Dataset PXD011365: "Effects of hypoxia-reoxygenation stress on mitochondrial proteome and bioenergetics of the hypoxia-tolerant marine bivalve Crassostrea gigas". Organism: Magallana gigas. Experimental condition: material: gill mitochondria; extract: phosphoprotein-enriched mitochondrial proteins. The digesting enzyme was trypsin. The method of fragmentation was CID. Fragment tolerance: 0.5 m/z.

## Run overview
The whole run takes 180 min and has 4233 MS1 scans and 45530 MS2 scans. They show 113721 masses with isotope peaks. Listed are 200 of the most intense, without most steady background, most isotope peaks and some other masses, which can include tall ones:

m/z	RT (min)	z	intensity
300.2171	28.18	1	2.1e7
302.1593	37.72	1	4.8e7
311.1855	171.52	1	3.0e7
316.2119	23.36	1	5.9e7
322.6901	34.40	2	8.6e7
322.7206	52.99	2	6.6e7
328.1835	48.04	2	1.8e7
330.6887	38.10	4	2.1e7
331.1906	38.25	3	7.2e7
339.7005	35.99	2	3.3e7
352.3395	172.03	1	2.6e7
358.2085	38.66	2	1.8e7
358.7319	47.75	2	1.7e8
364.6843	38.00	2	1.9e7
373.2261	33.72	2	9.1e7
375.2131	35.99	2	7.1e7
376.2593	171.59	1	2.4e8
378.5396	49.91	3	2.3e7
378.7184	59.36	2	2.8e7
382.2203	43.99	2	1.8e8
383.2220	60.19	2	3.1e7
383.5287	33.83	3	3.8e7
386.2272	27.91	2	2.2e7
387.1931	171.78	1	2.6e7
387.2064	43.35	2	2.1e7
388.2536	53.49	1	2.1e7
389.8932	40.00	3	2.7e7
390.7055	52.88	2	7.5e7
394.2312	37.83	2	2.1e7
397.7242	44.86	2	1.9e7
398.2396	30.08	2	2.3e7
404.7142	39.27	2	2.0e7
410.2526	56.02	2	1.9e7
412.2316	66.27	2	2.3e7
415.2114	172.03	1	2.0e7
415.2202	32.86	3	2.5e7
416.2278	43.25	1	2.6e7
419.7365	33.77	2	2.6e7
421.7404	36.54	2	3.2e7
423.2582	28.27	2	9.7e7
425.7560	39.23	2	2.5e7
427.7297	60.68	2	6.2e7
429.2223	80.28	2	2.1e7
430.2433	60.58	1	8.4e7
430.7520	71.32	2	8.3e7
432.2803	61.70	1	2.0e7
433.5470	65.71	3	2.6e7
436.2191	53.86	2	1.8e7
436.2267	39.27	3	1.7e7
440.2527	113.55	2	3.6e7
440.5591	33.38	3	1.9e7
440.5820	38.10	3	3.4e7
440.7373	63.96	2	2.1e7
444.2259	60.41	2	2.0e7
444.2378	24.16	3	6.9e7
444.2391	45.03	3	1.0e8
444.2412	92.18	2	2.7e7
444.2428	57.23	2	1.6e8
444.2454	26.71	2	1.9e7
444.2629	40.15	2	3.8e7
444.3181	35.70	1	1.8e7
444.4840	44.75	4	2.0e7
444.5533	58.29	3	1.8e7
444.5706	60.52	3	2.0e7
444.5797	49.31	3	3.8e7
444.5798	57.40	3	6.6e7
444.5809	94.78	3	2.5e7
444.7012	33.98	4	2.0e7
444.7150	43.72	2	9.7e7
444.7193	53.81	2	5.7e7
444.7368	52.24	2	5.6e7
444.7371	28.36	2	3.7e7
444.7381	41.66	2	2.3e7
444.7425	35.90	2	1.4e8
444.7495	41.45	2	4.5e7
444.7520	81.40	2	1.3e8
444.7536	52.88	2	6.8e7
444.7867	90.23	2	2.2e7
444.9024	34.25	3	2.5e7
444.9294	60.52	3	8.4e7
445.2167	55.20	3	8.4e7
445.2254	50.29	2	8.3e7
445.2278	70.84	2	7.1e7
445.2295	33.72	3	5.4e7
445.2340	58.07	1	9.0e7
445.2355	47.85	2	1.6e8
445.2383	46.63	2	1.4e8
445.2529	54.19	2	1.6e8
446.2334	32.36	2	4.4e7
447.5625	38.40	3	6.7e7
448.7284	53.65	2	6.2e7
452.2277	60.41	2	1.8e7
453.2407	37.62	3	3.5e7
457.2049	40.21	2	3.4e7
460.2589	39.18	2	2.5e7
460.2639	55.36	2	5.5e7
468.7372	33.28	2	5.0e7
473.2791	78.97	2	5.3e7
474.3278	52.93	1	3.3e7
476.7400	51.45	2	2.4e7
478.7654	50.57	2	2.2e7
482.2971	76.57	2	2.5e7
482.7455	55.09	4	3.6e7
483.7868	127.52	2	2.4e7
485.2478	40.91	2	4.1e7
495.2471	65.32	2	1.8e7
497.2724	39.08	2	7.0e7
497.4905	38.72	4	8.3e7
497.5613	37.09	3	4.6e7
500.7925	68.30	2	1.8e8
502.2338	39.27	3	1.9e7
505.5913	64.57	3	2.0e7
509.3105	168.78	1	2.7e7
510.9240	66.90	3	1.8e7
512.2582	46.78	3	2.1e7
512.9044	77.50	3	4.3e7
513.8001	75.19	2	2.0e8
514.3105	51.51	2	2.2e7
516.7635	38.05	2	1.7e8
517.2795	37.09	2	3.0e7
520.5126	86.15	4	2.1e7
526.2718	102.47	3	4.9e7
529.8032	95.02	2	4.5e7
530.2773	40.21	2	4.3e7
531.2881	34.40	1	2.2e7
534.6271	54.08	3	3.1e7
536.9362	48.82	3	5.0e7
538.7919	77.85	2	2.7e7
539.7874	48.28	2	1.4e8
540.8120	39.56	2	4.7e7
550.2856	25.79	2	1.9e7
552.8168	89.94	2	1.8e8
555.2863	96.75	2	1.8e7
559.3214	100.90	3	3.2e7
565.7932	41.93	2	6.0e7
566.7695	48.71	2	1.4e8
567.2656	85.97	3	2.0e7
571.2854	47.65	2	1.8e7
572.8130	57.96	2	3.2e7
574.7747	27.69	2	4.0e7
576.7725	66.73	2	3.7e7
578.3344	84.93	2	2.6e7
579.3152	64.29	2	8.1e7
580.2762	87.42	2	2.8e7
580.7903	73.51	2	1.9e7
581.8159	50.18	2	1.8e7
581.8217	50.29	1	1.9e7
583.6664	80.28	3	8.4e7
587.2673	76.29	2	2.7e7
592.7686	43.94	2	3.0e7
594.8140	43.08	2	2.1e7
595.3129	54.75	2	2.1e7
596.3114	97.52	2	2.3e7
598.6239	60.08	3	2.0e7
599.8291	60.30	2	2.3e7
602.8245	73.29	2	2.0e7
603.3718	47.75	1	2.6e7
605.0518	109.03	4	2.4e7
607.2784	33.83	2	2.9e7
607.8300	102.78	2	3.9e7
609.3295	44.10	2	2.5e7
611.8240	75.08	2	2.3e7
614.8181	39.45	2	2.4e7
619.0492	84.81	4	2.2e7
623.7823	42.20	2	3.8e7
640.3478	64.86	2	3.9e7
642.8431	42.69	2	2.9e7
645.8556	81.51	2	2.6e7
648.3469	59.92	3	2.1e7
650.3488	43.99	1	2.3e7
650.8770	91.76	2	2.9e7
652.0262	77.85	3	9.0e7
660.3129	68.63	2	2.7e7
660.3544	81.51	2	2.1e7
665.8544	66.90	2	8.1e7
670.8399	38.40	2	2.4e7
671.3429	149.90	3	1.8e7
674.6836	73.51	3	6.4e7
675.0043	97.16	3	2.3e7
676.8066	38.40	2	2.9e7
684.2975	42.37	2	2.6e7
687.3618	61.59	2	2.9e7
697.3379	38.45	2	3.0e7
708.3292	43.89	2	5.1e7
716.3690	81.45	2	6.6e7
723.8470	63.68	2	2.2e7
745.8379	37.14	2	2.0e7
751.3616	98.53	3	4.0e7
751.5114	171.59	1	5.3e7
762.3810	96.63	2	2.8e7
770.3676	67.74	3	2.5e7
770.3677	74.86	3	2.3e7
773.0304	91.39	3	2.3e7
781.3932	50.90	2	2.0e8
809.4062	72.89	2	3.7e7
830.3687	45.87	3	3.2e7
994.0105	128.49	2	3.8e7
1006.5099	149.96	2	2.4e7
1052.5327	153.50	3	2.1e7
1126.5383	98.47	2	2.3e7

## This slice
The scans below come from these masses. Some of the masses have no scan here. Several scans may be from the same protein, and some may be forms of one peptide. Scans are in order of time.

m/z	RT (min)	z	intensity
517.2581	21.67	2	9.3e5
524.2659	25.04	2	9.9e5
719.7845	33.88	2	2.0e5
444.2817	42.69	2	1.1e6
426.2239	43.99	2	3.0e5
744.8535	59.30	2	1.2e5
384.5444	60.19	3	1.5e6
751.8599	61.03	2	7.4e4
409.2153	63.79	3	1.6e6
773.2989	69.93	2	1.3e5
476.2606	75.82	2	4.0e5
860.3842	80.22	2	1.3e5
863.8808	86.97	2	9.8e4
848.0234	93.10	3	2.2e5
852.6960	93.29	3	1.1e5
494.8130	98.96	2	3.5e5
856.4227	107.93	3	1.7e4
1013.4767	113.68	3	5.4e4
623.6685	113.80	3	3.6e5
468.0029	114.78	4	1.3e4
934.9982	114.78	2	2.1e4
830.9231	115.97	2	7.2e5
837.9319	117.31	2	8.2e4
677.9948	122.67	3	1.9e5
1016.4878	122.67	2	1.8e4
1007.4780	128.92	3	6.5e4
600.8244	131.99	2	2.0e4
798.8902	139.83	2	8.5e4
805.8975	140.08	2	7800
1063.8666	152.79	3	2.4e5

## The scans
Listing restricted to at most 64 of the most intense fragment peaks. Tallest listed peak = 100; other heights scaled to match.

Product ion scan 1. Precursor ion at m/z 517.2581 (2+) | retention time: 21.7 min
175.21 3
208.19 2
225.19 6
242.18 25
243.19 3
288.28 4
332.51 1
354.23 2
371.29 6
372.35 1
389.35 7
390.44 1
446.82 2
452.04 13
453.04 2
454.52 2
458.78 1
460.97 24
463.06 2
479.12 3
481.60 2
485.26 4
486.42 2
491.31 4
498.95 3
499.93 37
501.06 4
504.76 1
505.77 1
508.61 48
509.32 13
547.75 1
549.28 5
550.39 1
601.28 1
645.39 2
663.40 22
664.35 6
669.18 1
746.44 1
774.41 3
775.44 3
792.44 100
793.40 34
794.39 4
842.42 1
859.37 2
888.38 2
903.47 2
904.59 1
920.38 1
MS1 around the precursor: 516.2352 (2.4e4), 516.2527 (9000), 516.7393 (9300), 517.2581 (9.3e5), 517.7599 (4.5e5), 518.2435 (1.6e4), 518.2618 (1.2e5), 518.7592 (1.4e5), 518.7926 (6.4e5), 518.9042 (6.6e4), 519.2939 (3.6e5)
What each peak is: 175.21 y(1); 225.19 b(2)-NH3; 242.18 b(2); 288.28 y(2); 389.35 y(3); 390.44 y(3) isotope; 452.04 y(7)-H2O++; 460.97 y(7)++; 485.26 b(4); 508.61 parent-H2O++; 549.28 y(4); 550.39 y(4) isotope; 663.40 y(5); 664.35 y(5) isotope; 774.41 y(6)-H2O; 775.44 y(6)-NH3; 792.44 y(6); 793.40 y(6) isotope; 859.37 b(7); 903.47 y(7)-NH3; 904.59 y(7)-NH3 isotope
Peptide: LQENC(+57.02)TIR
Confidence: 99%
Not ruled out: none in contention
From: Galectin domain-containing protein (A0A8W8I6M7, Magallana gigas)

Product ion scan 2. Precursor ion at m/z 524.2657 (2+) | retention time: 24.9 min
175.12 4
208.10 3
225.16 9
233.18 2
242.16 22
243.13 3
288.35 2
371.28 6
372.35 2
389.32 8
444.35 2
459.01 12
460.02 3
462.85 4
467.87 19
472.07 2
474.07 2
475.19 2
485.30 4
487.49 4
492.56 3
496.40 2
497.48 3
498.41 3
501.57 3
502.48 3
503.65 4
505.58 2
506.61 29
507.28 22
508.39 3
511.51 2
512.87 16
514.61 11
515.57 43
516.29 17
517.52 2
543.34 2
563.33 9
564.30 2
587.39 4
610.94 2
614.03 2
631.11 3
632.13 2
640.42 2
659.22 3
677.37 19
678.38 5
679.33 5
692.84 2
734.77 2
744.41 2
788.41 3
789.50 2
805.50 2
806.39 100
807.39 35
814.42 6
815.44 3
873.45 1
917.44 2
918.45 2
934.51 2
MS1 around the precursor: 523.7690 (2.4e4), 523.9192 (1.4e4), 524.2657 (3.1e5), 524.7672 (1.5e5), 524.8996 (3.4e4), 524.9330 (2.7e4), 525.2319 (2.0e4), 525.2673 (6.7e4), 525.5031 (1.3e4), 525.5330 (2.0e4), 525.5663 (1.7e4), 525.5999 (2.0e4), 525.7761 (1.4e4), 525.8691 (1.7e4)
Relative to scan 1, this peptide measures about 14.02 Da heavier. Recurring here: that scan's b(2), b(4), y(1), y(2) and y(3). Moved by the same mass, divided by the ion's charge: that scan's b(7) to 873.45, y(4) to 563.33, y(5) to 677.37, y(6) to 806.39, y(7)++ to 467.87.
What each peak is: 175.12 y(1); 225.16 b(2)-NH3; 242.16 b(2); 288.35 y(2); 389.32 y(3); 459.01 y(7)-H2O++; 467.87 y(7)++; 485.30 b(4); 515.57 parent-H2O++; 563.33 y(4); 564.30 y(4) isotope; 659.22 b(5); 677.37 y(5); 678.38 y(5) isotope; 788.41 y(6)-H2O; 806.39 y(6); 807.39 y(6) isotope; 873.45 b(7)
Peptide: LQENC(+71.04)TIR
Confidence: 75%
Not ruled out: none in contention
From: Galectin domain-containing protein (A0A8W8I6M7, Magallana gigas), if the peptide is right

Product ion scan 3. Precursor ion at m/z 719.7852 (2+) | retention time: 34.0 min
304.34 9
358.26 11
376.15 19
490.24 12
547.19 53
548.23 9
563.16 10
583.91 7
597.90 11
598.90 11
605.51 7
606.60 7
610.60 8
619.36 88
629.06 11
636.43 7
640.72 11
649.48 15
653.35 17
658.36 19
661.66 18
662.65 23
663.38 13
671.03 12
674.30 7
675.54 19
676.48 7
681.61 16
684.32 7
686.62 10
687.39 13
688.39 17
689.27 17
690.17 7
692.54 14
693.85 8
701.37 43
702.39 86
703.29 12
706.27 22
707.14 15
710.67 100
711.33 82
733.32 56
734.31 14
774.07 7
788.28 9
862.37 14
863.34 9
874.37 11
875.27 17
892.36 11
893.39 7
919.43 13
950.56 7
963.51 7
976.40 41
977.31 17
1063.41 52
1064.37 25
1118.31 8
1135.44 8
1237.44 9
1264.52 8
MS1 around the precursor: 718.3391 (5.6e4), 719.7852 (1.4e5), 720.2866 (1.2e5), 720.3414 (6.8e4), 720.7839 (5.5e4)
What each peak is: 358.26 y(6)-H2O++ or b(3)-H2O; 376.15 b(3); 490.24 y(4); 547.19 y(5); 548.23 y(5) isotope; 619.36 y(11)++; 706.27 b(7); 710.67 parent-H2O++; 733.32 y(6); 734.31 y(6) isotope; 862.37 y(7); 863.34 y(7) isotope; 874.37 b(8)-H2O; 875.27 b(8)-NH3; 892.36 b(8); 893.39 b(8) isotope; 919.43 y(8); 976.40 y(9); 977.31 y(9) isotope; 1063.41 y(10); 1064.37 y(10) isotope; 1118.31 b(11)-NH3; 1135.44 b(11); 1237.44 y(11); 1264.52 b(12)
Peptide: NSC(+71.04)SGGEWGGEER
Confidence: 90%
Not ruled out: none in contention
From: Galectin domain-containing protein (A0A8W8I6M7, Magallana gigas)

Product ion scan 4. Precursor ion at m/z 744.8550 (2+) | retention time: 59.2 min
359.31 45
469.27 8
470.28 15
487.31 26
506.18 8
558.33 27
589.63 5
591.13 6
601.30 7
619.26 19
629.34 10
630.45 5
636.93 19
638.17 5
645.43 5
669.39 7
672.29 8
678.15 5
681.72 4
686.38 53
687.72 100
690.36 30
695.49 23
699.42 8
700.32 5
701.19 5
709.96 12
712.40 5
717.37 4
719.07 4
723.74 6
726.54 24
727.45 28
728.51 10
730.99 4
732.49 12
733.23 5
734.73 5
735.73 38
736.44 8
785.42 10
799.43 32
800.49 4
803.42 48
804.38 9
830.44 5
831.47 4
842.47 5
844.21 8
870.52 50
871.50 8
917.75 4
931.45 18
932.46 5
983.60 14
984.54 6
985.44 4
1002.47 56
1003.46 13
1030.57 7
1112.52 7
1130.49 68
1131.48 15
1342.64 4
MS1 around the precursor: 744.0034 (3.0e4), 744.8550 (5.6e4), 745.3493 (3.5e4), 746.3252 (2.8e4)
What each peak is: 359.31 y(3); 469.27 y(4)-H2O; 470.28 y(4)-NH3; 487.31 y(4); 506.18 b(4); 558.33 y(5); 601.30 b(5)-H2O; 619.26 b(5); 636.93 y(11)++; 669.39 y(6)-NH3; 672.29 b(6)-H2O; 686.38 y(6); 687.72 y(12)++; 690.36 b(6); 735.73 parent-H2O++; 785.42 b(7)-H2O; 799.43 y(7); 800.49 y(7) isotope; 803.42 b(7); 804.38 b(7) isotope; 870.52 y(8); 871.50 y(8) isotope; 931.45 b(8); 932.46 b(8) isotope; 983.60 y(9); 1002.47 b(9); 1003.46 b(9) isotope; 1112.52 b(10)-H2O; 1130.49 b(10); 1131.48 b(10) isotope; 1342.64 b(12)
Peptide: DTC(+57.02)EIAIQAQPDK
Confidence: 99%
Not ruled out: none in contention
From: Galectin domain-containing protein (A0A8W8I6M7, Magallana gigas)

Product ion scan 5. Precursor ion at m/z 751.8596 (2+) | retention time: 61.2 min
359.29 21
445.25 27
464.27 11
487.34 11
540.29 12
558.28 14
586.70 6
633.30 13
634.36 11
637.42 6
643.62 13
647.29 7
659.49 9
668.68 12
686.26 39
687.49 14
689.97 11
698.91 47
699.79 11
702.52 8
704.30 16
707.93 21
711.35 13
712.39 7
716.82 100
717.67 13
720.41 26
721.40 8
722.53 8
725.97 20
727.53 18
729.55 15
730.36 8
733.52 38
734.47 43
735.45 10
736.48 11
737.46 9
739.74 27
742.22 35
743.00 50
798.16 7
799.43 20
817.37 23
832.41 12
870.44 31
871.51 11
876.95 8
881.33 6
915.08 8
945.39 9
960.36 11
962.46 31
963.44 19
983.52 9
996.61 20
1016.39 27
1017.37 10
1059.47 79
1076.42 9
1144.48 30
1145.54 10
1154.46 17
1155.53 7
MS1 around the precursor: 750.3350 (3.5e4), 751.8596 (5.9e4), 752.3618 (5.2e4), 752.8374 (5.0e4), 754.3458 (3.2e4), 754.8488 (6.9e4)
What each peak is: none made
Peptide: none found

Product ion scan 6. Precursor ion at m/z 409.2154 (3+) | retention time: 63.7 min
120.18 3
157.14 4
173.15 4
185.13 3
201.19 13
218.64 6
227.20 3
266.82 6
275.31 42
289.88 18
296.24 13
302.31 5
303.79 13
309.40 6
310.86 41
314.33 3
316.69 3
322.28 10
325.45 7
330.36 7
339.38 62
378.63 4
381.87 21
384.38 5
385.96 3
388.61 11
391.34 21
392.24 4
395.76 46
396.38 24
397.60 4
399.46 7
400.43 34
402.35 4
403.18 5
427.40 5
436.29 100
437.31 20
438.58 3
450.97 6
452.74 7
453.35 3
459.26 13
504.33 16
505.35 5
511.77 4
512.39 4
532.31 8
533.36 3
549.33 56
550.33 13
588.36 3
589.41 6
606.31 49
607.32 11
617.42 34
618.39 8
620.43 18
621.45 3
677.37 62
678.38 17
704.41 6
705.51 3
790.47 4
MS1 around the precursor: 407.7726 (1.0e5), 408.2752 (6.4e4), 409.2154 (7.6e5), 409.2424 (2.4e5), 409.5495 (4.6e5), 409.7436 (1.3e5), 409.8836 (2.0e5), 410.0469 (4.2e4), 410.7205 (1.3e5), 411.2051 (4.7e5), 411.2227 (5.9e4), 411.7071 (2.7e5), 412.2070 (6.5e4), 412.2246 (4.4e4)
What each peak is: 120.18 imm. F; 157.14 y(1)-H2O; 275.31 y(4)++; 303.79 b(6)++; 310.86 y(5)++; 322.28 y(2); 339.38 b(7)++; 395.76 b(8)++; 402.35 b(4); 436.29 y(3); 437.31 y(3) isotope; 452.74 b(9)++; 459.26 b(5); 532.31 y(4)-NH3; 533.36 y(4)-NH3 isotope; 549.33 y(4); 550.33 y(4) isotope; 588.36 b(6)-H2O; 606.31 b(6); 607.32 b(6) isotope; 620.43 y(5); 621.45 y(5) isotope; 677.37 b(7); 678.38 b(7) isotope; 790.47 b(8)
Peptide: KGSEGFAINFR
Confidence: 99%
Not ruled out: none in contention
From: Galectin domain-containing protein (A0A8W8I6M7, Magallana gigas)

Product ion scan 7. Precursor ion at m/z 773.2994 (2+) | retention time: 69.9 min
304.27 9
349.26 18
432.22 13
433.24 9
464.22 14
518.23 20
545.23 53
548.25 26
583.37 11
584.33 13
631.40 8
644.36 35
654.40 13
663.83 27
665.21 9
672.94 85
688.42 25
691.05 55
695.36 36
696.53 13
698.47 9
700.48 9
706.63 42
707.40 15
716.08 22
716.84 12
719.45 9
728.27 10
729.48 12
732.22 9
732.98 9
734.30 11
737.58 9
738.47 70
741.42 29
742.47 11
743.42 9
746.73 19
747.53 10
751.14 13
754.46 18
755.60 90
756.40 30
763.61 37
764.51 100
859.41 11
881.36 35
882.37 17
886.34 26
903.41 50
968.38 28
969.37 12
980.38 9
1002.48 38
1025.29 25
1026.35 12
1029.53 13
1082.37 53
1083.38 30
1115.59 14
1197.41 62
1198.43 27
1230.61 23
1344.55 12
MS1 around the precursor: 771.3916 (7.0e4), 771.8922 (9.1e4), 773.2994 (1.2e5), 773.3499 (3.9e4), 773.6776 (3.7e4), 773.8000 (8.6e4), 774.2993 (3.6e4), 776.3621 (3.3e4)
What each peak is: 304.27 y(2); 349.26 b(3); 433.24 y(3); 464.22 b(4); 548.25 y(4); 665.21 b(7); 672.94 y(11)++; 695.36 y(5); 696.53 y(5) isotope; 764.51 parent-H2O++; 881.36 y(6); 882.37 y(6) isotope; 968.38 y(7); 969.37 y(7) isotope; 980.38 b(9)-H2O; 1025.29 y(8); 1026.35 y(8) isotope; 1082.37 y(9); 1083.38 y(9) isotope; 1197.41 y(10); 1198.43 y(10) isotope; 1344.55 y(11)
Peptide: NSFDGGSWM(+15.99)DEER
Confidence: 99%
Not ruled out: none in contention
From: Galectin domain-containing protein (A0A8W8I6M7, Magallana gigas)

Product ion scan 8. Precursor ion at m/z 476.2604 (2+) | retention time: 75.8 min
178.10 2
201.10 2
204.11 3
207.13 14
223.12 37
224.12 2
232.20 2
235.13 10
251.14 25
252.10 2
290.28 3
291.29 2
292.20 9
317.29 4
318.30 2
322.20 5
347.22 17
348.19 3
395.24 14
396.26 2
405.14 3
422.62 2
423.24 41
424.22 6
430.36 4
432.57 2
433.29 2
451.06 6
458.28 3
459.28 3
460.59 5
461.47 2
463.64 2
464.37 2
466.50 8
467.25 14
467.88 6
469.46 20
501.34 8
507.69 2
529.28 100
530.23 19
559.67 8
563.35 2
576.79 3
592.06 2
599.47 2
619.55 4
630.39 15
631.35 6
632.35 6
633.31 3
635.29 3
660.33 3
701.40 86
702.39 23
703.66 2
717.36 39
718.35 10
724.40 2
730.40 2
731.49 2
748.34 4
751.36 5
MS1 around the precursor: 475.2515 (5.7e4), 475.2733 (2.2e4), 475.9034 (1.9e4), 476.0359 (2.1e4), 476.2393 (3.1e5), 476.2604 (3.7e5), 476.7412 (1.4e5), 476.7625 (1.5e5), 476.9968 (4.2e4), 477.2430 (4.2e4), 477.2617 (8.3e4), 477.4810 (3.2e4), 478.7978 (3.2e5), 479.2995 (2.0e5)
What each peak is: 204.11 y(2); 223.12 a(2); 251.14 b(2); 317.29 y(3); 322.20 b(3); 430.36 y(4); 467.25 parent-H2O++; 501.34 y(5); 630.39 y(6); 631.35 y(6) isotope; 635.29 b(6); 701.40 y(7); 702.39 y(7) isotope; 730.40 b(7)-H2O; 748.34 b(7)
Peptide: SYAEALLGK
Confidence: 99%
Not ruled out: none in contention
From: Transcription factor A, mitochondrial (CGI_10017656, K1QVZ2, Magallana gigas)

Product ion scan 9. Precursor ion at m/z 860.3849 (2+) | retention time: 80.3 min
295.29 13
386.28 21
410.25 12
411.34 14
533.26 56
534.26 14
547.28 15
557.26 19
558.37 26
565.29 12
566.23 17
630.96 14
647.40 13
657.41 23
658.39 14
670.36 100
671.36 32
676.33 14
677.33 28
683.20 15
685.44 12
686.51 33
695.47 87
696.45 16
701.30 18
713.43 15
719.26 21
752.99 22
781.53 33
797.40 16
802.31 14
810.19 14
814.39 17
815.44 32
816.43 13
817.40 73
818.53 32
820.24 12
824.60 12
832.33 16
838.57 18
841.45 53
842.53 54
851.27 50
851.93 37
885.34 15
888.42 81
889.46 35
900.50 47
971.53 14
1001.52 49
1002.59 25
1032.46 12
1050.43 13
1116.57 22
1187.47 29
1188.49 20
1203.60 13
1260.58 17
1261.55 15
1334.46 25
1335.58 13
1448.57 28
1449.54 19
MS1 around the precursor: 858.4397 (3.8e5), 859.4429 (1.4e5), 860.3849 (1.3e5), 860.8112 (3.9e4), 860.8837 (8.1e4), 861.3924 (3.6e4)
What each peak is: 386.28 y(3); 533.26 y(4); 534.26 y(4) isotope; 630.96 y(11)++; 670.36 y(5); 671.36 y(5) isotope; 695.47 y(12)++; 701.30 b(8)-H2O; 719.26 b(8); 752.99 y(13)++; 781.53 y(14)++; 814.39 b(9)-H2O; 817.40 y(6); 818.53 y(6) isotope; 832.33 b(9); 851.27 parent-H2O++; 885.34 b(10)-H2O; 888.42 y(7); 889.46 y(7) isotope; 1001.52 y(8); 1002.59 y(8) isotope; 1032.46 b(11)-H2O; 1050.43 b(11); 1116.57 y(9); 1187.47 b(12); 1188.49 b(12) isotope; 1203.60 y(10); 1260.58 y(11); 1261.55 y(11) isotope; 1334.46 b(13); 1335.58 b(13) isotope; 1448.57 b(14); 1449.54 b(14) isotope
Peptide: TGGDEGSDIAFHFNPR
Confidence: 90%
Not ruled out: none in contention
From: Galectin domain-containing protein (A0A8W8I6M7, Magallana gigas)

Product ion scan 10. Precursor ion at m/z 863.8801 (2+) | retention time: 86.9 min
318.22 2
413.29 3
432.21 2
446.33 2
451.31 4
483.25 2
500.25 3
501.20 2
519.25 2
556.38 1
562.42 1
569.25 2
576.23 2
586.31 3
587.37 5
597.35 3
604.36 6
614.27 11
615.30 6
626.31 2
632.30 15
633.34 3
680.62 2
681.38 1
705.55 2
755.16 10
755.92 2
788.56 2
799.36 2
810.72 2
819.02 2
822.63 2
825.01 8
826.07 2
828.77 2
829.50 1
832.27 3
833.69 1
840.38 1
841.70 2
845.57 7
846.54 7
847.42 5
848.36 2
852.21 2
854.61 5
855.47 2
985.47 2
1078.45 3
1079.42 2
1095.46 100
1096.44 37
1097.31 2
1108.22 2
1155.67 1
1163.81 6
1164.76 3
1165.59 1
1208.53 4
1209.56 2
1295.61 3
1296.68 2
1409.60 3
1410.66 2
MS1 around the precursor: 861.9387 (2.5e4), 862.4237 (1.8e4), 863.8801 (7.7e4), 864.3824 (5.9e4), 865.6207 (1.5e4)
What each peak is: 432.21 b(3); 519.25 b(4); 604.36 a(5); 614.27 b(5)-H2O; 626.31 y(5); 632.30 b(5); 633.34 b(5) isotope; 755.16 y(6); 1078.45 y(9)-NH3; 1079.42 y(9)-NH3 isotope; 1095.46 y(9); 1096.44 y(9) isotope; 1208.53 y(10); 1209.56 y(10) isotope; 1295.61 y(11); 1296.68 y(11) isotope; 1409.60 y(12); 1410.66 y(12) isotope
Peptide: MWNSLPENEANMYK
Confidence: 90%
Not ruled out: none in contention
From: Transcription factor A, mitochondrial (CGI_10017656, K1QVZ2, Magallana gigas)

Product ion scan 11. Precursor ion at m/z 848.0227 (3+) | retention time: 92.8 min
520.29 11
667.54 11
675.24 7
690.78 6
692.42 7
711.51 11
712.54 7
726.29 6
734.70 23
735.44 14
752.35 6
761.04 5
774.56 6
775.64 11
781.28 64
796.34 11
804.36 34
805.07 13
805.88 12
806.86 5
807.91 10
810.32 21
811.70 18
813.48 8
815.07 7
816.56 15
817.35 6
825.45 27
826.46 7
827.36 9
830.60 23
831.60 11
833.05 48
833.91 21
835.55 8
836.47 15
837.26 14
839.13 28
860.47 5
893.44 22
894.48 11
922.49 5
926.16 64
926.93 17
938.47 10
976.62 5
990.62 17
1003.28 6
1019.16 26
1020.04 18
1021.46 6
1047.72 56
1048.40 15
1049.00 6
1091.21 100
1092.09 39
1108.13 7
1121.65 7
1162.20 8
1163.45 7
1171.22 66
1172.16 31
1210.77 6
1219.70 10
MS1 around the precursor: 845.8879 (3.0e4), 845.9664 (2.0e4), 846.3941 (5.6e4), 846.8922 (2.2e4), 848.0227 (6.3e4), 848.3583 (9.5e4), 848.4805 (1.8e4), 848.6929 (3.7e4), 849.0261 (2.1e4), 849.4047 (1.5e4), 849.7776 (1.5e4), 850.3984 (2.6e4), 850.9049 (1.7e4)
What each peak is: 520.29 y(4); 667.54 y(5); 675.24 b(7)-NH3; 692.42 b(7); 711.51 y(11)++; 752.35 b(14)-H2O++; 781.28 y(20)+++; 796.34 y(6); 804.36 y(13)++; 810.32 y(21)+++; 816.56 b(15)-H2O++; 825.45 b(15)++; 833.05 y(14)++; 893.44 y(7); 894.48 y(7) isotope; 926.16 y(15)++; 938.47 b(17)++; 990.62 y(16)++; 1019.16 y(17)++; 1021.46 y(8); 1047.72 y(18)++; 1091.21 y(19)++; 1171.22 y(20)++
Peptide: NSC(+57.02)SGGEWGGEERDQPEFPFEK
Confidence: 99%
Not ruled out: none in contention
From: Galectin domain-containing protein (A0A8W8I6M7, Magallana gigas)

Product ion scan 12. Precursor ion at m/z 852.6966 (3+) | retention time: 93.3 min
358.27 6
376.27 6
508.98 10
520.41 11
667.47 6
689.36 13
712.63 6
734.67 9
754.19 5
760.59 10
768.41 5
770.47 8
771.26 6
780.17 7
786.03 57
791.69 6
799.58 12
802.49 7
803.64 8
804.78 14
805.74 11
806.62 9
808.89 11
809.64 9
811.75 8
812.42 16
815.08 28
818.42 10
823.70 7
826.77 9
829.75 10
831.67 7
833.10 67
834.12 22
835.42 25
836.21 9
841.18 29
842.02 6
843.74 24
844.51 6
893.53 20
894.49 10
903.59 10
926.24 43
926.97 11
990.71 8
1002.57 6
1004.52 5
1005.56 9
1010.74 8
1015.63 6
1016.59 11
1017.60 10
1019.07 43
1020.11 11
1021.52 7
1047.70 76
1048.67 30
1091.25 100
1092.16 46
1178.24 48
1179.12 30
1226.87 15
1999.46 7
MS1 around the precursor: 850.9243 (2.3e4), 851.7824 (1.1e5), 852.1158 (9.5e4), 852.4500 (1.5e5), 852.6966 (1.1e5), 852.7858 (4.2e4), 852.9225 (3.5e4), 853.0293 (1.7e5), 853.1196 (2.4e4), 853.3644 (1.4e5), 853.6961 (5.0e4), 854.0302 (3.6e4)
Relative to scan 11, the neutral mass is about 14.02 Da heavier. Shared peaks include that scan's y(7), y(8), y(13)++, y(14)++, y(15)++, y(16)++, y(18)++ and y(19)++. Moved by the same mass, divided by the ion's charge: scan 11's y(20)++ to 1178.24, y(20)+++ to 786.03, y(21)+++ to 815.08.
What each peak is: 358.27 b(3)-H2O; 376.27 b(3); 520.41 y(4); 667.47 y(5); 689.36 b(7)-NH3; 768.41 b(14)++; 786.03 y(20)+++; 804.78 y(13)++; 815.08 y(21)+++; 833.10 y(14)++; 893.53 y(7); 894.49 y(7) isotope; 926.24 y(15)++; 990.71 y(16)++; 1004.52 y(8)-NH3; 1019.07 y(17)++ or b(18)++; 1021.52 y(8); 1047.70 y(18)++; 1091.25 y(19)++; 1178.24 y(20)++
Peptide: NSC(+71.04)SGGEWGGEERDQPEFPFEK
Confidence: 90%
Not ruled out: none in contention
From: Galectin domain-containing protein (A0A8W8I6M7, Magallana gigas)

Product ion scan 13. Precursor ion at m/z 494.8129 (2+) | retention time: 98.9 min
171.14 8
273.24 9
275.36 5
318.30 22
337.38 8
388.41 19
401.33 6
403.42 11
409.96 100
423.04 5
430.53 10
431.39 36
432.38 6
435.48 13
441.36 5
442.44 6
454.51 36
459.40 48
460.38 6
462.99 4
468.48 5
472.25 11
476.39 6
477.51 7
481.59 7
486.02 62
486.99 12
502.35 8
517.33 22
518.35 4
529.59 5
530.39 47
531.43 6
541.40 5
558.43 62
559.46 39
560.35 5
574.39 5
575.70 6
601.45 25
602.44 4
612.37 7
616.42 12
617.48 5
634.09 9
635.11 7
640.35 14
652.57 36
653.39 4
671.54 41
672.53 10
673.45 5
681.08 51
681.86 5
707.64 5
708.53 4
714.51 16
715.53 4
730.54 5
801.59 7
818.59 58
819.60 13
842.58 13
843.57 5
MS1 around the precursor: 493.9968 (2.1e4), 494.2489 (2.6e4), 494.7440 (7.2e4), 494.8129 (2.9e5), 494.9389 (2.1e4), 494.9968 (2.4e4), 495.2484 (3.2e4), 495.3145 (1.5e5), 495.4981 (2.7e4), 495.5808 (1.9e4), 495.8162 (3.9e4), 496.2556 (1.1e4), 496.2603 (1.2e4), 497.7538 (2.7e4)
What each peak is: 171.14 b(2); 275.36 y(2); 318.30 b(3); 388.41 y(3); 409.96 y(7)++; 431.39 b(4); 432.38 b(4) isotope; 441.36 y(4)-H2O; 459.40 y(4); 460.38 y(4) isotope; 486.02 parent-H2O++; 530.39 b(5); 531.43 b(5) isotope; 541.40 y(5)-NH3; 558.43 y(5); 601.45 b(6); 602.44 b(6) isotope; 671.54 y(6); 672.53 y(6) isotope; 714.51 b(7); 715.53 b(7) isotope; 801.59 y(7)-NH3; 818.59 y(7); 819.60 y(7) isotope; 842.58 b(8); 843.57 b(8) isotope
Peptide: GIFLVALQK
Confidence: 99%
Not ruled out: none in contention
From: Signal peptidase complex subunit 2 (A0A8W8ITS6, Magallana gigas)

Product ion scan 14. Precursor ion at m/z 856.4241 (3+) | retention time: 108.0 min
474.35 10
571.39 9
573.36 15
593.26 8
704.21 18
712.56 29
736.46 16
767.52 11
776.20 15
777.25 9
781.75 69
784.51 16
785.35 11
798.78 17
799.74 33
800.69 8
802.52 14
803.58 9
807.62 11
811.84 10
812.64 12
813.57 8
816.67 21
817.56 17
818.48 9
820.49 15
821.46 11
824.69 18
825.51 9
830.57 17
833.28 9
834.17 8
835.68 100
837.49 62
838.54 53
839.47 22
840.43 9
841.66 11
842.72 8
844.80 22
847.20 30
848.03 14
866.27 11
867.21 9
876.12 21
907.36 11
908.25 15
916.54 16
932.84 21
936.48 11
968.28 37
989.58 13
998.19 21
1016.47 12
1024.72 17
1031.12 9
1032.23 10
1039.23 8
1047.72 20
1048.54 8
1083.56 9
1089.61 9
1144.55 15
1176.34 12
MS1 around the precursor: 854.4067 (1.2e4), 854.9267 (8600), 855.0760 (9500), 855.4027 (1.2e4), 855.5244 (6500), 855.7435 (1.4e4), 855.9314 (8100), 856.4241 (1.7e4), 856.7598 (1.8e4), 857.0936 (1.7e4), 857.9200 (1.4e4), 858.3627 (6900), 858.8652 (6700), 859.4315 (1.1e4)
What each peak is: 474.35 y(4); 573.36 y(5); 712.56 y(12)++; 736.46 y(6); 816.67 b(14)++; 820.49 y(7)-NH3; 837.49 y(7); 866.27 b(15)++; 876.12 y(15)++; 916.54 b(16)++; 932.84 y(16)++; 936.48 y(8); 968.28 y(17)++; 998.19 b(17)++; 1016.47 b(9); 1024.72 y(18)++; 1047.72 b(18)++; 1083.56 y(9); 1144.55 b(10); 1176.34 y(20)++
Peptide: DTC(+57.02)E(+14.02)IAIQAQPDKFVTYVNGQR
Confidence: 55%
Not ruled out: D(+14.02)TC(+57.02)EIAIQAQPDKFVTYVNGQR [35%]
From: Galectin domain-containing protein (A0A8W8I6M7, Magallana gigas)

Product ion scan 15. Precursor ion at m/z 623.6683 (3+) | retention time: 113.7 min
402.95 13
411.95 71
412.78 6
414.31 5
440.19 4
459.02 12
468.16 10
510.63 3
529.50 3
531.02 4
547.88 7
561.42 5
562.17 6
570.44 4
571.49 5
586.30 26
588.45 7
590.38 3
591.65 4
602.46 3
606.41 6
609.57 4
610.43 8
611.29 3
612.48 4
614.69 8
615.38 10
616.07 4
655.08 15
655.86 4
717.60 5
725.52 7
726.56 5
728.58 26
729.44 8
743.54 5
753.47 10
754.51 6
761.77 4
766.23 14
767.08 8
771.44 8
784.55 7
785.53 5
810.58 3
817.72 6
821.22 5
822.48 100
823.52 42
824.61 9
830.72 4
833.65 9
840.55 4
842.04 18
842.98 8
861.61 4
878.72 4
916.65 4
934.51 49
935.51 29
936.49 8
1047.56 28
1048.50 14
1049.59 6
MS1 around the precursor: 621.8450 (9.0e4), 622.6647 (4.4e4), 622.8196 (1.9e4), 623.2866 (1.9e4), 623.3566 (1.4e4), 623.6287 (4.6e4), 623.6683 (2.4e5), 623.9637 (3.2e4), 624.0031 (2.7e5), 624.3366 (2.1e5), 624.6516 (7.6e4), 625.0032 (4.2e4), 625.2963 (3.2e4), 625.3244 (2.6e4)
What each peak is: 411.95 y(8)++; 468.16 y(9)++ or b(8)++; 586.30 y(16)+++; 610.43 y(6); 611.29 y(6) isotope; 717.60 y(13)++; 725.52 y(7); 753.47 b(7)-H2O; 754.51 b(7)-H2O isotope; 766.23 y(14)++; 771.44 b(7); 822.48 y(8); 823.52 y(8) isotope; 833.65 b(15)++; 934.51 b(8); 1047.56 b(9); 1048.50 b(9) isotope
Peptide: IPQPFTSYIPN(+0.98)GLHVGK
Confidence: 90%
Not ruled out: none in contention
From: Galectin domain-containing protein (A0A8W8I6M7, Magallana gigas)

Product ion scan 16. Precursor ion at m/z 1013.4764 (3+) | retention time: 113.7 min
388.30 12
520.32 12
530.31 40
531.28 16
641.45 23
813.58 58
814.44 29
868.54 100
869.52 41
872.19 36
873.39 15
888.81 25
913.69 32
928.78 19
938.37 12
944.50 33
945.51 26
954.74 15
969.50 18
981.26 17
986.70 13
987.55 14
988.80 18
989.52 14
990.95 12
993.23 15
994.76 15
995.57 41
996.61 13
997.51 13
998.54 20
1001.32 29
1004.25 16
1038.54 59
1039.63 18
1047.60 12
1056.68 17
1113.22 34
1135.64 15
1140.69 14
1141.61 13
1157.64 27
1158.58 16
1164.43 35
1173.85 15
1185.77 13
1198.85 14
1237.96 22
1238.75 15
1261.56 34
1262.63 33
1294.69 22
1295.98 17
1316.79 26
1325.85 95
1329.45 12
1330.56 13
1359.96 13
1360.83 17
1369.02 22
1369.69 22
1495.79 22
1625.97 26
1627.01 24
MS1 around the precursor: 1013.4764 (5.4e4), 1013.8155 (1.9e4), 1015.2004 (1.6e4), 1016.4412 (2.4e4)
What each peak is: 388.30 y(4); 641.45 y(7); 813.58 y(9); 814.44 y(9) isotope; 888.81 y(18)++; 944.50 y(10); 1038.54 b(20)-H2O++; 1047.60 b(20)++; 1113.22 b(21)++; 1261.56 b(12); 1262.63 b(12) isotope; 1316.79 b(26)-H2O++; 1325.85 b(26)++
Peptide: LPEATSSLDEM(+15.99)APGTTFQ(+0.98)TVMGDPGVSPGK with an M+1 precursor
Confidence: 60%
Not ruled out: none in contention
From: Transketolase-like pyrimidine-binding domain-containing protein (A0A8W8IA51, Magallana gigas), if the peptide is right

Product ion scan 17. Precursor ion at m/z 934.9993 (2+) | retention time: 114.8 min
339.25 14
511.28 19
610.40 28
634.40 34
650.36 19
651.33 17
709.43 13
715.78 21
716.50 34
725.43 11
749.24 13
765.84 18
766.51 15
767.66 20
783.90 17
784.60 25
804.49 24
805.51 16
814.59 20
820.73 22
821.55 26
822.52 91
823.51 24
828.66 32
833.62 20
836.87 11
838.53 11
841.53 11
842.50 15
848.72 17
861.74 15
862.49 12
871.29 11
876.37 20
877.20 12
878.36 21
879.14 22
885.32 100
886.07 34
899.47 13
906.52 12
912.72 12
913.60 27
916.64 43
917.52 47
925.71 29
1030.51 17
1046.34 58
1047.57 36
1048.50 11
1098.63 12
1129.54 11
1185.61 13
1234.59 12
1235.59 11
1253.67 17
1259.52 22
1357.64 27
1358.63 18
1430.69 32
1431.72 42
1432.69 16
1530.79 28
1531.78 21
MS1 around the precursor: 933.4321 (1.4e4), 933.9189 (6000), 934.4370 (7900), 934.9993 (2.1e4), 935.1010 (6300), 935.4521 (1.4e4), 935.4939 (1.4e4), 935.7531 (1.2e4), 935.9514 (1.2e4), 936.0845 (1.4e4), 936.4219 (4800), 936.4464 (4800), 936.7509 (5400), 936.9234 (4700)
The same neutral mass as scan 15, in a different charge state. Shared peaks include scan 15's b(15)++, y(6), y(7), y(8) and y(14)++.
What each peak is: 339.25 b(3); 610.40 y(6); 725.43 y(7); 765.84 y(14)++; 783.90 b(14)++; 804.49 y(8)-H2O; 822.52 y(8); 823.51 y(8) isotope; 833.62 b(15)++; 906.52 a(8); 1030.51 b(9)-NH3; 1098.63 y(10); 1185.61 y(11); 1259.52 b(11); 1530.79 y(14); 1531.78 y(14) isotope
Peptide: IPQPFTSYIPN(+0.98)GLHVGK
Confidence: 98%
Not ruled out: none in contention
From: Galectin domain-containing protein (A0A8W8I6M7, Magallana gigas)

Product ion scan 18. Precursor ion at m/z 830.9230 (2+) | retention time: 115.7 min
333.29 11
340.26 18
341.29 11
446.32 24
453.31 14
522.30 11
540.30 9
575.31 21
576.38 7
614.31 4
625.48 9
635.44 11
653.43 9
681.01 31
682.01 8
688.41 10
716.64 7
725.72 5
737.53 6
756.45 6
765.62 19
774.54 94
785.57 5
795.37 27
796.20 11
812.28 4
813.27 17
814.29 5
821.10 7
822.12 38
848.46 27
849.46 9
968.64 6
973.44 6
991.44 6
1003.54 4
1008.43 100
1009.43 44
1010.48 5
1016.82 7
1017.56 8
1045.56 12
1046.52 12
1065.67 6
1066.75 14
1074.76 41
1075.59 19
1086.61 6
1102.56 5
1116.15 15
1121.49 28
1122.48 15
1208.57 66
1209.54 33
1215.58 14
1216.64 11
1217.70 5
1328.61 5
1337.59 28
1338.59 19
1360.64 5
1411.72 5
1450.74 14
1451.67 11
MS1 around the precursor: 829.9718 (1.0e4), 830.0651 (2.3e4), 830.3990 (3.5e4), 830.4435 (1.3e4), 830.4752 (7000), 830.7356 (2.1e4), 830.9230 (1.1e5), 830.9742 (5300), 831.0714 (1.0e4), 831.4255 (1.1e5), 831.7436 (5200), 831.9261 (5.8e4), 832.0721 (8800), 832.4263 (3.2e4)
What each peak is: 333.29 y(3); 446.32 y(4); 453.31 b(4); 522.30 b(5)-H2O; 540.30 b(5); 575.31 y(5); 576.38 y(5) isotope; 625.48 a(6); 635.44 b(6)-H2O; 653.43 b(6); 688.41 y(6); 765.62 y(13)-H2O++; 774.54 y(13)++; 795.37 b(7)-H2O; 796.20 b(7)-H2O isotope; 813.27 b(7); 814.29 b(7) isotope; 822.12 parent-H2O++; 848.46 y(7); 849.46 y(7) isotope; 973.44 b(8); 991.44 y(8)-NH3; 1008.43 y(8); 1009.43 y(8) isotope; 1086.61 b(9); 1121.49 y(9); 1122.48 y(9) isotope; 1208.57 y(10); 1209.54 y(10) isotope; 1215.58 b(10); 1216.64 b(10) isotope; 1328.61 b(11); 1337.59 y(11); 1338.59 y(11) isotope; 1411.72 b(12)-H2O; 1450.74 y(12); 1451.67 y(12) isotope
Peptide: LPLESIC(+57.02)C(+57.02)LELTGR
Confidence: 99%
Not ruled out: none in contention
From: Galectin domain-containing protein (A0A8W8I6M7, Magallana gigas)

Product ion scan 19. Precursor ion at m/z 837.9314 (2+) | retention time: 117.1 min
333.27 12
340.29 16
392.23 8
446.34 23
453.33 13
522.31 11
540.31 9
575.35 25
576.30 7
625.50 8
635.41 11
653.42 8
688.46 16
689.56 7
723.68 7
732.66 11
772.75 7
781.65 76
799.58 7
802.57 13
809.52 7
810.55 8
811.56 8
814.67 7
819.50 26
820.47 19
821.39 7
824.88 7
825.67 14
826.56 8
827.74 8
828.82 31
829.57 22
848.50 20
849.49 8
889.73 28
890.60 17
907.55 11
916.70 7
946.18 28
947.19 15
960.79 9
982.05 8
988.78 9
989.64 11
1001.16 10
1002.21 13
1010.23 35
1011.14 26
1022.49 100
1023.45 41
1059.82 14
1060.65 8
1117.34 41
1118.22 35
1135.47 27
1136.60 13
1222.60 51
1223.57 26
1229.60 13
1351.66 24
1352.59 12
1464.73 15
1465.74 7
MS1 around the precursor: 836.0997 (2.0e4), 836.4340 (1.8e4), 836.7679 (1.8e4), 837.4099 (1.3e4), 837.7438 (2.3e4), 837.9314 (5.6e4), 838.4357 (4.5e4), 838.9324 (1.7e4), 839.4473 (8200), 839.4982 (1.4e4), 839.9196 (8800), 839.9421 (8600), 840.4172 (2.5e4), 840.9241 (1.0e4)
Against scan 18, this peptide measures about 14.02 Da heavier. The peaks in common include scan 18's b(4), b(5), b(6), y(3), y(4), y(5), y(6) and y(7). Shifted by that mass: scan 18's b(10) to 1229.60, y(8) to 1022.49, y(9) to 1135.47, y(10) to 1222.60, y(11) to 1351.66.
What each peak is: 333.27 y(3); 446.34 y(4); 453.33 b(4); 522.31 b(5)-H2O; 540.31 b(5); 575.35 y(5); 576.30 y(5) isotope; 625.50 a(6); 635.41 b(6)-H2O; 653.42 b(6); 688.46 y(6); 689.56 y(6) isotope; 781.65 y(13)++; 809.52 b(7)-H2O; 828.82 parent-H2O++; 848.50 y(7); 849.49 y(7) isotope; 1022.49 y(8); 1023.45 y(8) isotope; 1135.47 y(9); 1136.60 y(9) isotope; 1222.60 y(10); 1223.57 y(10) isotope; 1229.60 b(10); 1351.66 y(11); 1352.59 y(11) isotope; 1464.73 y(12); 1465.74 y(12) isotope
Peptide: LPLESIC(+71.04)C(+57.02)LELTGR
Confidence: 90%
Not ruled out: none in contention
From: Galectin domain-containing protein (A0A8W8I6M7, Magallana gigas)

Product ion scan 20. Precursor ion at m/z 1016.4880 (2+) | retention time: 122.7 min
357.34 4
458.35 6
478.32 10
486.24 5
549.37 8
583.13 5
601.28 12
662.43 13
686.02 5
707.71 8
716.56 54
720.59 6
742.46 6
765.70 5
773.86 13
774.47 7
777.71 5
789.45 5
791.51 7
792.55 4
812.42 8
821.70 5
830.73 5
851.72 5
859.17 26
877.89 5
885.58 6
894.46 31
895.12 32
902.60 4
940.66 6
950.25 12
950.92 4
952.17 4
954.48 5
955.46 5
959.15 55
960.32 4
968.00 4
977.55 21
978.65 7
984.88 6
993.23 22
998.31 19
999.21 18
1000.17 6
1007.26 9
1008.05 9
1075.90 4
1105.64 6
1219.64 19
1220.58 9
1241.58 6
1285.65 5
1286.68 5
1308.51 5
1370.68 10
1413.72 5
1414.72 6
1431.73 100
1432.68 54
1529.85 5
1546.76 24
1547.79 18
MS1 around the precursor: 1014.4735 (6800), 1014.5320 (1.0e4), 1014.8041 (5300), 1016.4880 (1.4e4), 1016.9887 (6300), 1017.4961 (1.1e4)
What each peak is: 458.35 a(5); 478.32 y(4); 486.24 b(5); 549.37 y(5); 583.13 b(6)-H2O; 601.28 b(6); 662.43 y(6); 716.56 y(12)++; 773.86 y(13)++; 774.47 y(7)-NH3; 791.51 y(7); 792.55 y(7) isotope; 812.42 b(15)-H2O++; 859.17 y(15)++; 894.46 y(16)++; 950.25 y(17)-H2O++; 959.15 y(17)++; 977.55 y(8); 978.65 y(8) isotope; 1105.64 y(9); 1219.64 y(10); 1220.58 y(10) isotope; 1241.58 b(11); 1370.68 b(12); 1413.72 y(12)-H2O; 1414.72 y(12)-NH3; 1431.73 y(12); 1432.68 y(12) isotope; 1529.85 y(13)-NH3; 1546.76 y(13); 1547.79 y(13) isotope
Peptide: DEAGIDPDNKWELASMLK
Confidence: 99%
Not ruled out: none in contention
From: Signal peptidase complex subunit 2 (A0A8W8ITS6, Magallana gigas)

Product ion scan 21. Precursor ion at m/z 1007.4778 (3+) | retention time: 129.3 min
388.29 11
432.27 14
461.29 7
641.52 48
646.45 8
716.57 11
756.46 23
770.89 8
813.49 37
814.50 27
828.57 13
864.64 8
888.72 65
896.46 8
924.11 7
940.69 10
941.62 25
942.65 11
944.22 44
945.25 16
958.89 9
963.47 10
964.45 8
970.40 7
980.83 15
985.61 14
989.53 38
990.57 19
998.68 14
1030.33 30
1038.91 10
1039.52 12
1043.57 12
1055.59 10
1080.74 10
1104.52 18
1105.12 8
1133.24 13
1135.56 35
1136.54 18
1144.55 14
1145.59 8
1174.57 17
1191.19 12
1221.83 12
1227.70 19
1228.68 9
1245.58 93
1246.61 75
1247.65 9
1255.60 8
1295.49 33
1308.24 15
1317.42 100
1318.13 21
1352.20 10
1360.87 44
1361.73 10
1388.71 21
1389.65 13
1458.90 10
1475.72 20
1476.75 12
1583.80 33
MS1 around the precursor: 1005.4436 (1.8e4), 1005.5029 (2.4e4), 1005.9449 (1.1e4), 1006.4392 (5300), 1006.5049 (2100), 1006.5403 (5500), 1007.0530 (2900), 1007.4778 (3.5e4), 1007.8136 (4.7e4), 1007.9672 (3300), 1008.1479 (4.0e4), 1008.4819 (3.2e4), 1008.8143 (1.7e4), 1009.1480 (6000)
What each peak is: 388.29 y(4); 641.52 y(7); 756.46 y(8); 813.49 y(9); 888.72 y(18)++; 896.46 b(9)-H2O; 924.11 y(19)++; 989.53 y(20)++ or b(19)++; 1038.91 b(20)++; 1043.57 y(11) or b(10); 1104.52 b(21)++; 1133.24 b(22)++; 1144.55 y(12); 1145.59 y(12) isotope; 1174.57 b(11); 1227.70 b(12)-H2O; 1228.68 b(12)-H2O isotope; 1245.58 b(12); 1246.61 b(12) isotope; 1308.24 b(26)-H2O++; 1317.42 b(26)++; 1360.87 b(27)++; 1583.80 b(16)-H2O
Peptide: LPEATSSLDEMAPGTTFQTVMGDPGVSPGK
Confidence: 90%
Not ruled out: none in contention
From: Transketolase-like pyrimidine-binding domain-containing protein (A0A8W8IA51, Magallana gigas)

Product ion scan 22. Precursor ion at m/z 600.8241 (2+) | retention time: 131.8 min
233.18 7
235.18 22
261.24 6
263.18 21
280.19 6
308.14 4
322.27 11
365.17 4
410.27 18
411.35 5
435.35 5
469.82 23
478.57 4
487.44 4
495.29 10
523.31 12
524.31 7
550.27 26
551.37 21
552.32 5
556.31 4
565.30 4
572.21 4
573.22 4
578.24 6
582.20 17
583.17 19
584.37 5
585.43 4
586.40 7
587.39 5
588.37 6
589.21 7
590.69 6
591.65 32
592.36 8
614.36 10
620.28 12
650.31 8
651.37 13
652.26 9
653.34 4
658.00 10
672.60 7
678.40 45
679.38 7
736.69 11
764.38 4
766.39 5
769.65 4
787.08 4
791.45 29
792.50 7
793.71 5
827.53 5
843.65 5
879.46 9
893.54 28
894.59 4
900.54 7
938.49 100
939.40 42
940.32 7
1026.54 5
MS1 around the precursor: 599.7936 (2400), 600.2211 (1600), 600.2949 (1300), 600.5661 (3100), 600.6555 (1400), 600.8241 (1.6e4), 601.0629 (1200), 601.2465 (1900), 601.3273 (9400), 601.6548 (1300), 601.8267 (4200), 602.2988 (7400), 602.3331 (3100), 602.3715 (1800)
What each peak is: 235.18 a(2); 263.18 b(2); 322.27 y(2); 410.27 b(3); 411.35 b(3) isotope; 435.35 y(3); 469.82 y(7)++; 495.29 a(4); 523.31 b(4); 550.27 y(4); 591.65 parent-H2O++; 651.37 b(5); 678.40 y(5); 679.38 y(5) isotope; 766.39 b(6); 791.45 y(6); 792.50 y(6) isotope; 879.46 b(7); 938.49 y(7); 939.40 y(7) isotope; 1026.54 b(8)
Peptide: VYFIQDIFR
Confidence: 99%
Not ruled out: none in contention
From: Uncharacterized protein (A0A8W8MUD6, Magallana gigas)

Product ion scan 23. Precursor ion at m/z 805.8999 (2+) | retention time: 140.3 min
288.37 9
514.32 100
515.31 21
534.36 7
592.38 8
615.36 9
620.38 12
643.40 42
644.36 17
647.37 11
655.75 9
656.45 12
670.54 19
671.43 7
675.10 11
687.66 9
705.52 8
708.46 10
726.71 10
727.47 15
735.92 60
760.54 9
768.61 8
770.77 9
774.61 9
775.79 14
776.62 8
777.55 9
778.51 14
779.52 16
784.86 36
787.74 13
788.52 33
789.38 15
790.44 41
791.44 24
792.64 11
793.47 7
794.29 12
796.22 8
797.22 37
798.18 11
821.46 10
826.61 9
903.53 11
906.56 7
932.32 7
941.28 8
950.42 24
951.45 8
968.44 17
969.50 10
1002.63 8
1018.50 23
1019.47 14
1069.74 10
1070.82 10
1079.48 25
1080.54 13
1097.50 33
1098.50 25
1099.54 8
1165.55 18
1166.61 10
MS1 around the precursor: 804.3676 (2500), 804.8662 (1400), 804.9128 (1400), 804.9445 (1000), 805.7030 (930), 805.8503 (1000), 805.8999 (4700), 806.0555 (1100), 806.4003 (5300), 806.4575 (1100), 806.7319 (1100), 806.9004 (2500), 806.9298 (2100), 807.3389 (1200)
What each peak is: 514.32 y(4); 515.31 y(4) isotope; 643.40 y(5); 644.36 y(5) isotope; 670.54 y(10)++; 768.61 y(12)-H2O++; 777.55 y(12)++; 790.44 y(6); 791.44 y(6) isotope; 797.22 parent-H2O++; 821.46 b(7); 903.53 y(7); 950.42 b(8)-H2O; 968.44 b(8); 969.50 b(8) isotope; 1018.50 y(8); 1019.47 y(8) isotope; 1079.48 b(9)-H2O; 1080.54 b(9)-H2O isotope; 1097.50 b(9); 1098.50 b(9) isotope; 1165.55 y(9); 1166.61 y(9) isotope
Peptide: GTLC(+71.04)FDLFEPEIR
Confidence: 90%
Not ruled out: none in contention
From: Signal peptidase complex subunit 2 (A0A8W8ITS6, Magallana gigas)

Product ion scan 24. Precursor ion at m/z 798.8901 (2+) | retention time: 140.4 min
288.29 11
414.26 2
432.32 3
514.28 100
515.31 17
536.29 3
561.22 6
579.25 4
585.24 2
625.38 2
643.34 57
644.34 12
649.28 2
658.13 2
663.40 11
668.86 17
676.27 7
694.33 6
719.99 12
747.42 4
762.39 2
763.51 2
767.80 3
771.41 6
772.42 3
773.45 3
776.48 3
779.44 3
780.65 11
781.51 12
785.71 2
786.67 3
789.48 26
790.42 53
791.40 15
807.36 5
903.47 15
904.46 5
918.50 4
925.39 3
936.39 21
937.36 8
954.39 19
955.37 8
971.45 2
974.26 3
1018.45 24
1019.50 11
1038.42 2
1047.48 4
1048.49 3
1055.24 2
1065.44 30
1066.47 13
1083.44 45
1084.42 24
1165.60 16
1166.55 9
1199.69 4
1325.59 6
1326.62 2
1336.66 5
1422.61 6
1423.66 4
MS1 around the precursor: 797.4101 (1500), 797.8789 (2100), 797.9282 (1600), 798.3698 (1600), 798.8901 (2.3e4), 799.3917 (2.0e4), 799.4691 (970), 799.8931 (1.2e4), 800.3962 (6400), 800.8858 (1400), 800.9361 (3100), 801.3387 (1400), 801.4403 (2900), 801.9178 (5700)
Against scan 23, the neutral mass is about 14.02 Da lighter. Recurring here: scan 23's y(4), y(5), y(6), y(7), y(8) and y(9). Moved by the same mass, divided by the ion's charge: scan 23's b(7) to 807.36, b(8) to 954.39, b(9) to 1083.44, y(10)++ to 663.40.
What each peak is: 288.29 y(2); 414.26 b(4)-H2O; 432.32 b(4); 514.28 y(4); 515.31 y(4) isotope; 561.22 b(5)-H2O; 579.25 b(5); 625.38 y(5)-H2O; 643.34 y(5); 644.34 y(5) isotope; 663.40 y(10)++; 676.27 b(6)-H2O; 694.33 b(6); 719.99 y(11)++; 779.44 a(7); 790.42 y(6); 791.40 y(6) isotope; 807.36 b(7); 903.47 y(7); 904.46 y(7) isotope; 936.39 b(8)-H2O; 937.36 b(8)-H2O isotope; 954.39 b(8); 955.37 b(8) isotope; 1018.45 y(8); 1019.50 y(8) isotope; 1065.44 b(9)-H2O; 1066.47 b(9)-H2O isotope; 1083.44 b(9); 1084.42 b(9) isotope; 1165.60 y(9); 1166.55 y(9) isotope; 1325.59 y(10); 1326.62 y(10) isotope; 1422.61 b(12); 1423.66 b(12) isotope
Peptide: GTLC(+57.02)FDLFEPEIR
Confidence: 99%
Not ruled out: none in contention
From: Signal peptidase complex subunit 2 (A0A8W8ITS6, Magallana gigas)

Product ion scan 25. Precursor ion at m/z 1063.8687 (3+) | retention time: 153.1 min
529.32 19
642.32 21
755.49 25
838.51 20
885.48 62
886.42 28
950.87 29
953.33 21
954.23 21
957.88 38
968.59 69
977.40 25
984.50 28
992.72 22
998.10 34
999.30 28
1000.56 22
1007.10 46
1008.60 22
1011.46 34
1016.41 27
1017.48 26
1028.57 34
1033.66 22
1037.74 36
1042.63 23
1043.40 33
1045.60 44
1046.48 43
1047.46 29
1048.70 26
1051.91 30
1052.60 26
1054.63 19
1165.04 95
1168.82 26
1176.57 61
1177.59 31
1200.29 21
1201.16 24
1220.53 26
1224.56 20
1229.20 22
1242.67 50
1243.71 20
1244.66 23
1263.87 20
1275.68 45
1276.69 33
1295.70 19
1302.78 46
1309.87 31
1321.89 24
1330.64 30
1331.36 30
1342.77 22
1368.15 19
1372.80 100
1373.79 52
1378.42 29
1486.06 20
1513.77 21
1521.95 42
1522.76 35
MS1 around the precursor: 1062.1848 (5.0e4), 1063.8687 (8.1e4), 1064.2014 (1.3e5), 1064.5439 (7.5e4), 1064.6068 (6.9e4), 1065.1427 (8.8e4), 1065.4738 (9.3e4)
What each peak is: 529.32 b(5); 957.88 b(18)++; 1016.41 b(9); 1051.91 y(19)++; 1176.57 y(10); 1177.59 y(10) isotope; 1275.68 y(11); 1276.69 y(11) isotope; 1330.64 b(12); 1331.36 y(24)++
Peptide: GRDSIPNIYAKN(+0.98)VVSEGLVEQEQLDGMVK
Confidence: 40%
Not ruled out: GRDSIPN(+0.98)IYAKNVVSEGLVEQEQLDGMVK [25%]; GRDSIPNIYAKNVVSEGLVEQEQLDGMVK with an M+1 precursor [20%]
From: Transketolase-like pyrimidine-binding domain-containing protein (A0A8W8IA51, Magallana gigas)

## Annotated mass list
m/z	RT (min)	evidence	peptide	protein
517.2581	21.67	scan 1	LQENC(+57.02)TIR	Galectin domain-containing protein (A0A8W8I6M7)
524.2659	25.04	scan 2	LQENC(+71.04)TIR (uncertain)	Galectin domain-containing protein (A0A8W8I6M7), if the peptide is right
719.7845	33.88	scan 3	NSC(+71.04)SGGEWGGEER	Galectin domain-containing protein (A0A8W8I6M7)
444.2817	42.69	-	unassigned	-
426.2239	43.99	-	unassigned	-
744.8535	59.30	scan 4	DTC(+57.02)EIAIQAQPDK	Galectin domain-containing protein (A0A8W8I6M7)
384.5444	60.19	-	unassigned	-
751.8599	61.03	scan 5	unassigned	-
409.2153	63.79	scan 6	KGSEGFAINFR	Galectin domain-containing protein (A0A8W8I6M7)
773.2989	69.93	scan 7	NSFDGGSWM(+15.99)DEER	Galectin domain-containing protein (A0A8W8I6M7)
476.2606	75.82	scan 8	SYAEALLGK	Transcription factor A, mitochondrial (K1QVZ2)
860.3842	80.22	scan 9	TGGDEGSDIAFHFNPR	Galectin domain-containing protein (A0A8W8I6M7)
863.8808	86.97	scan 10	MWNSLPENEANMYK	Transcription factor A, mitochondrial (K1QVZ2)
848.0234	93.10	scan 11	NSC(+57.02)SGGEWGGEERDQPEFPFEK	Galectin domain-containing protein (A0A8W8I6M7)
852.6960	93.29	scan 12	NSC(+71.04)SGGEWGGEERDQPEFPFEK	Galectin domain-containing protein (A0A8W8I6M7)
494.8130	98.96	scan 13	GIFLVALQK	Signal peptidase complex subunit 2 (A0A8W8ITS6)
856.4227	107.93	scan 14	DTC(+57.02)E(+14.02)IAIQAQPDKFVTYVNGQR (site uncertain)	Galectin domain-containing protein (A0A8W8I6M7)
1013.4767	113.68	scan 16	LPEATSSLDEM(+15.99)APGTTFQ(+0.98)TVMGDPGVSPGK with an M+1 precursor (uncertain)	Transketolase-like pyrimidine-binding domain-containing protein (A0A8W8IA51), if the peptide is right
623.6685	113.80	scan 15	IPQPFTSYIPN(+0.98)GLHVGK	Galectin domain-containing protein (A0A8W8I6M7)
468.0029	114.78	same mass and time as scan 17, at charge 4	IPQPFTSYIPN(+0.98)GLHVGK	Galectin domain-containing protein (A0A8W8I6M7)
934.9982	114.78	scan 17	IPQPFTSYIPN(+0.98)GLHVGK	Galectin domain-containing protein (A0A8W8I6M7)
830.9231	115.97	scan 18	LPLESIC(+57.02)C(+57.02)LELTGR	Galectin domain-containing protein (A0A8W8I6M7)
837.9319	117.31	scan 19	LPLESIC(+71.04)C(+57.02)LELTGR	Galectin domain-containing protein (A0A8W8I6M7)
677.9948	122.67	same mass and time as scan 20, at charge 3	DEAGIDPDNKWELASMLK	Signal peptidase complex subunit 2 (A0A8W8ITS6)
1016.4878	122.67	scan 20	DEAGIDPDNKWELASMLK	Signal peptidase complex subunit 2 (A0A8W8ITS6)
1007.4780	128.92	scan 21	LPEATSSLDEMAPGTTFQTVMGDPGVSPGK	Transketolase-like pyrimidine-binding domain-containing protein (A0A8W8IA51)
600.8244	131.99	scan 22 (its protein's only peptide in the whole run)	VYFIQDIFR	Uncharacterized protein (A0A8W8MUD6) (rests on one peptide)
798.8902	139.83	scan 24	GTLC(+57.02)FDLFEPEIR	Signal peptidase complex subunit 2 (A0A8W8ITS6)
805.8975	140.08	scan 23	GTLC(+71.04)FDLFEPEIR	Signal peptidase complex subunit 2 (A0A8W8ITS6)
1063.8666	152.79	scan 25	GRDSIPNIYAKN(+0.98)VVSEGLVEQEQLDGMVK (uncertain)	Transketolase-like pyrimidine-binding domain-containing protein (A0A8W8IA51)

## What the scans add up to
- Scans 1, 3, 4, 6, 7, 9, 11, 12, 14, 15, 17, 18 and 19: 10 peptides of Galectin domain-containing protein (A0A8W8I6M7, Magallana gigas). These scans cover residues 8-24, 70-82, 446-502, 504-525 and 533-546 of its 555 residues. Scan 2 may belong here too.
- Scans 8 and 10: 2 peptides of Transcription factor A, mitochondrial (CGI_10017656, K1QVZ2, Magallana gigas). These scans cover residues 7-20 and 246-254 of its 293 residues.
- Scans 13, 20, 23 and 24: 3 peptides of Signal peptidase complex subunit 2 (A0A8W8ITS6, Magallana gigas). These scans cover residues 114-140 and 177-189 of its 202 residues.
- Scans 21 and 25: 2 peptides of Transketolase-like pyrimidine-binding domain-containing protein (A0A8W8IA51, Magallana gigas). These scans cover residues 453-481 and 770-799 of its 915 residues. Scan 16 may belong here too.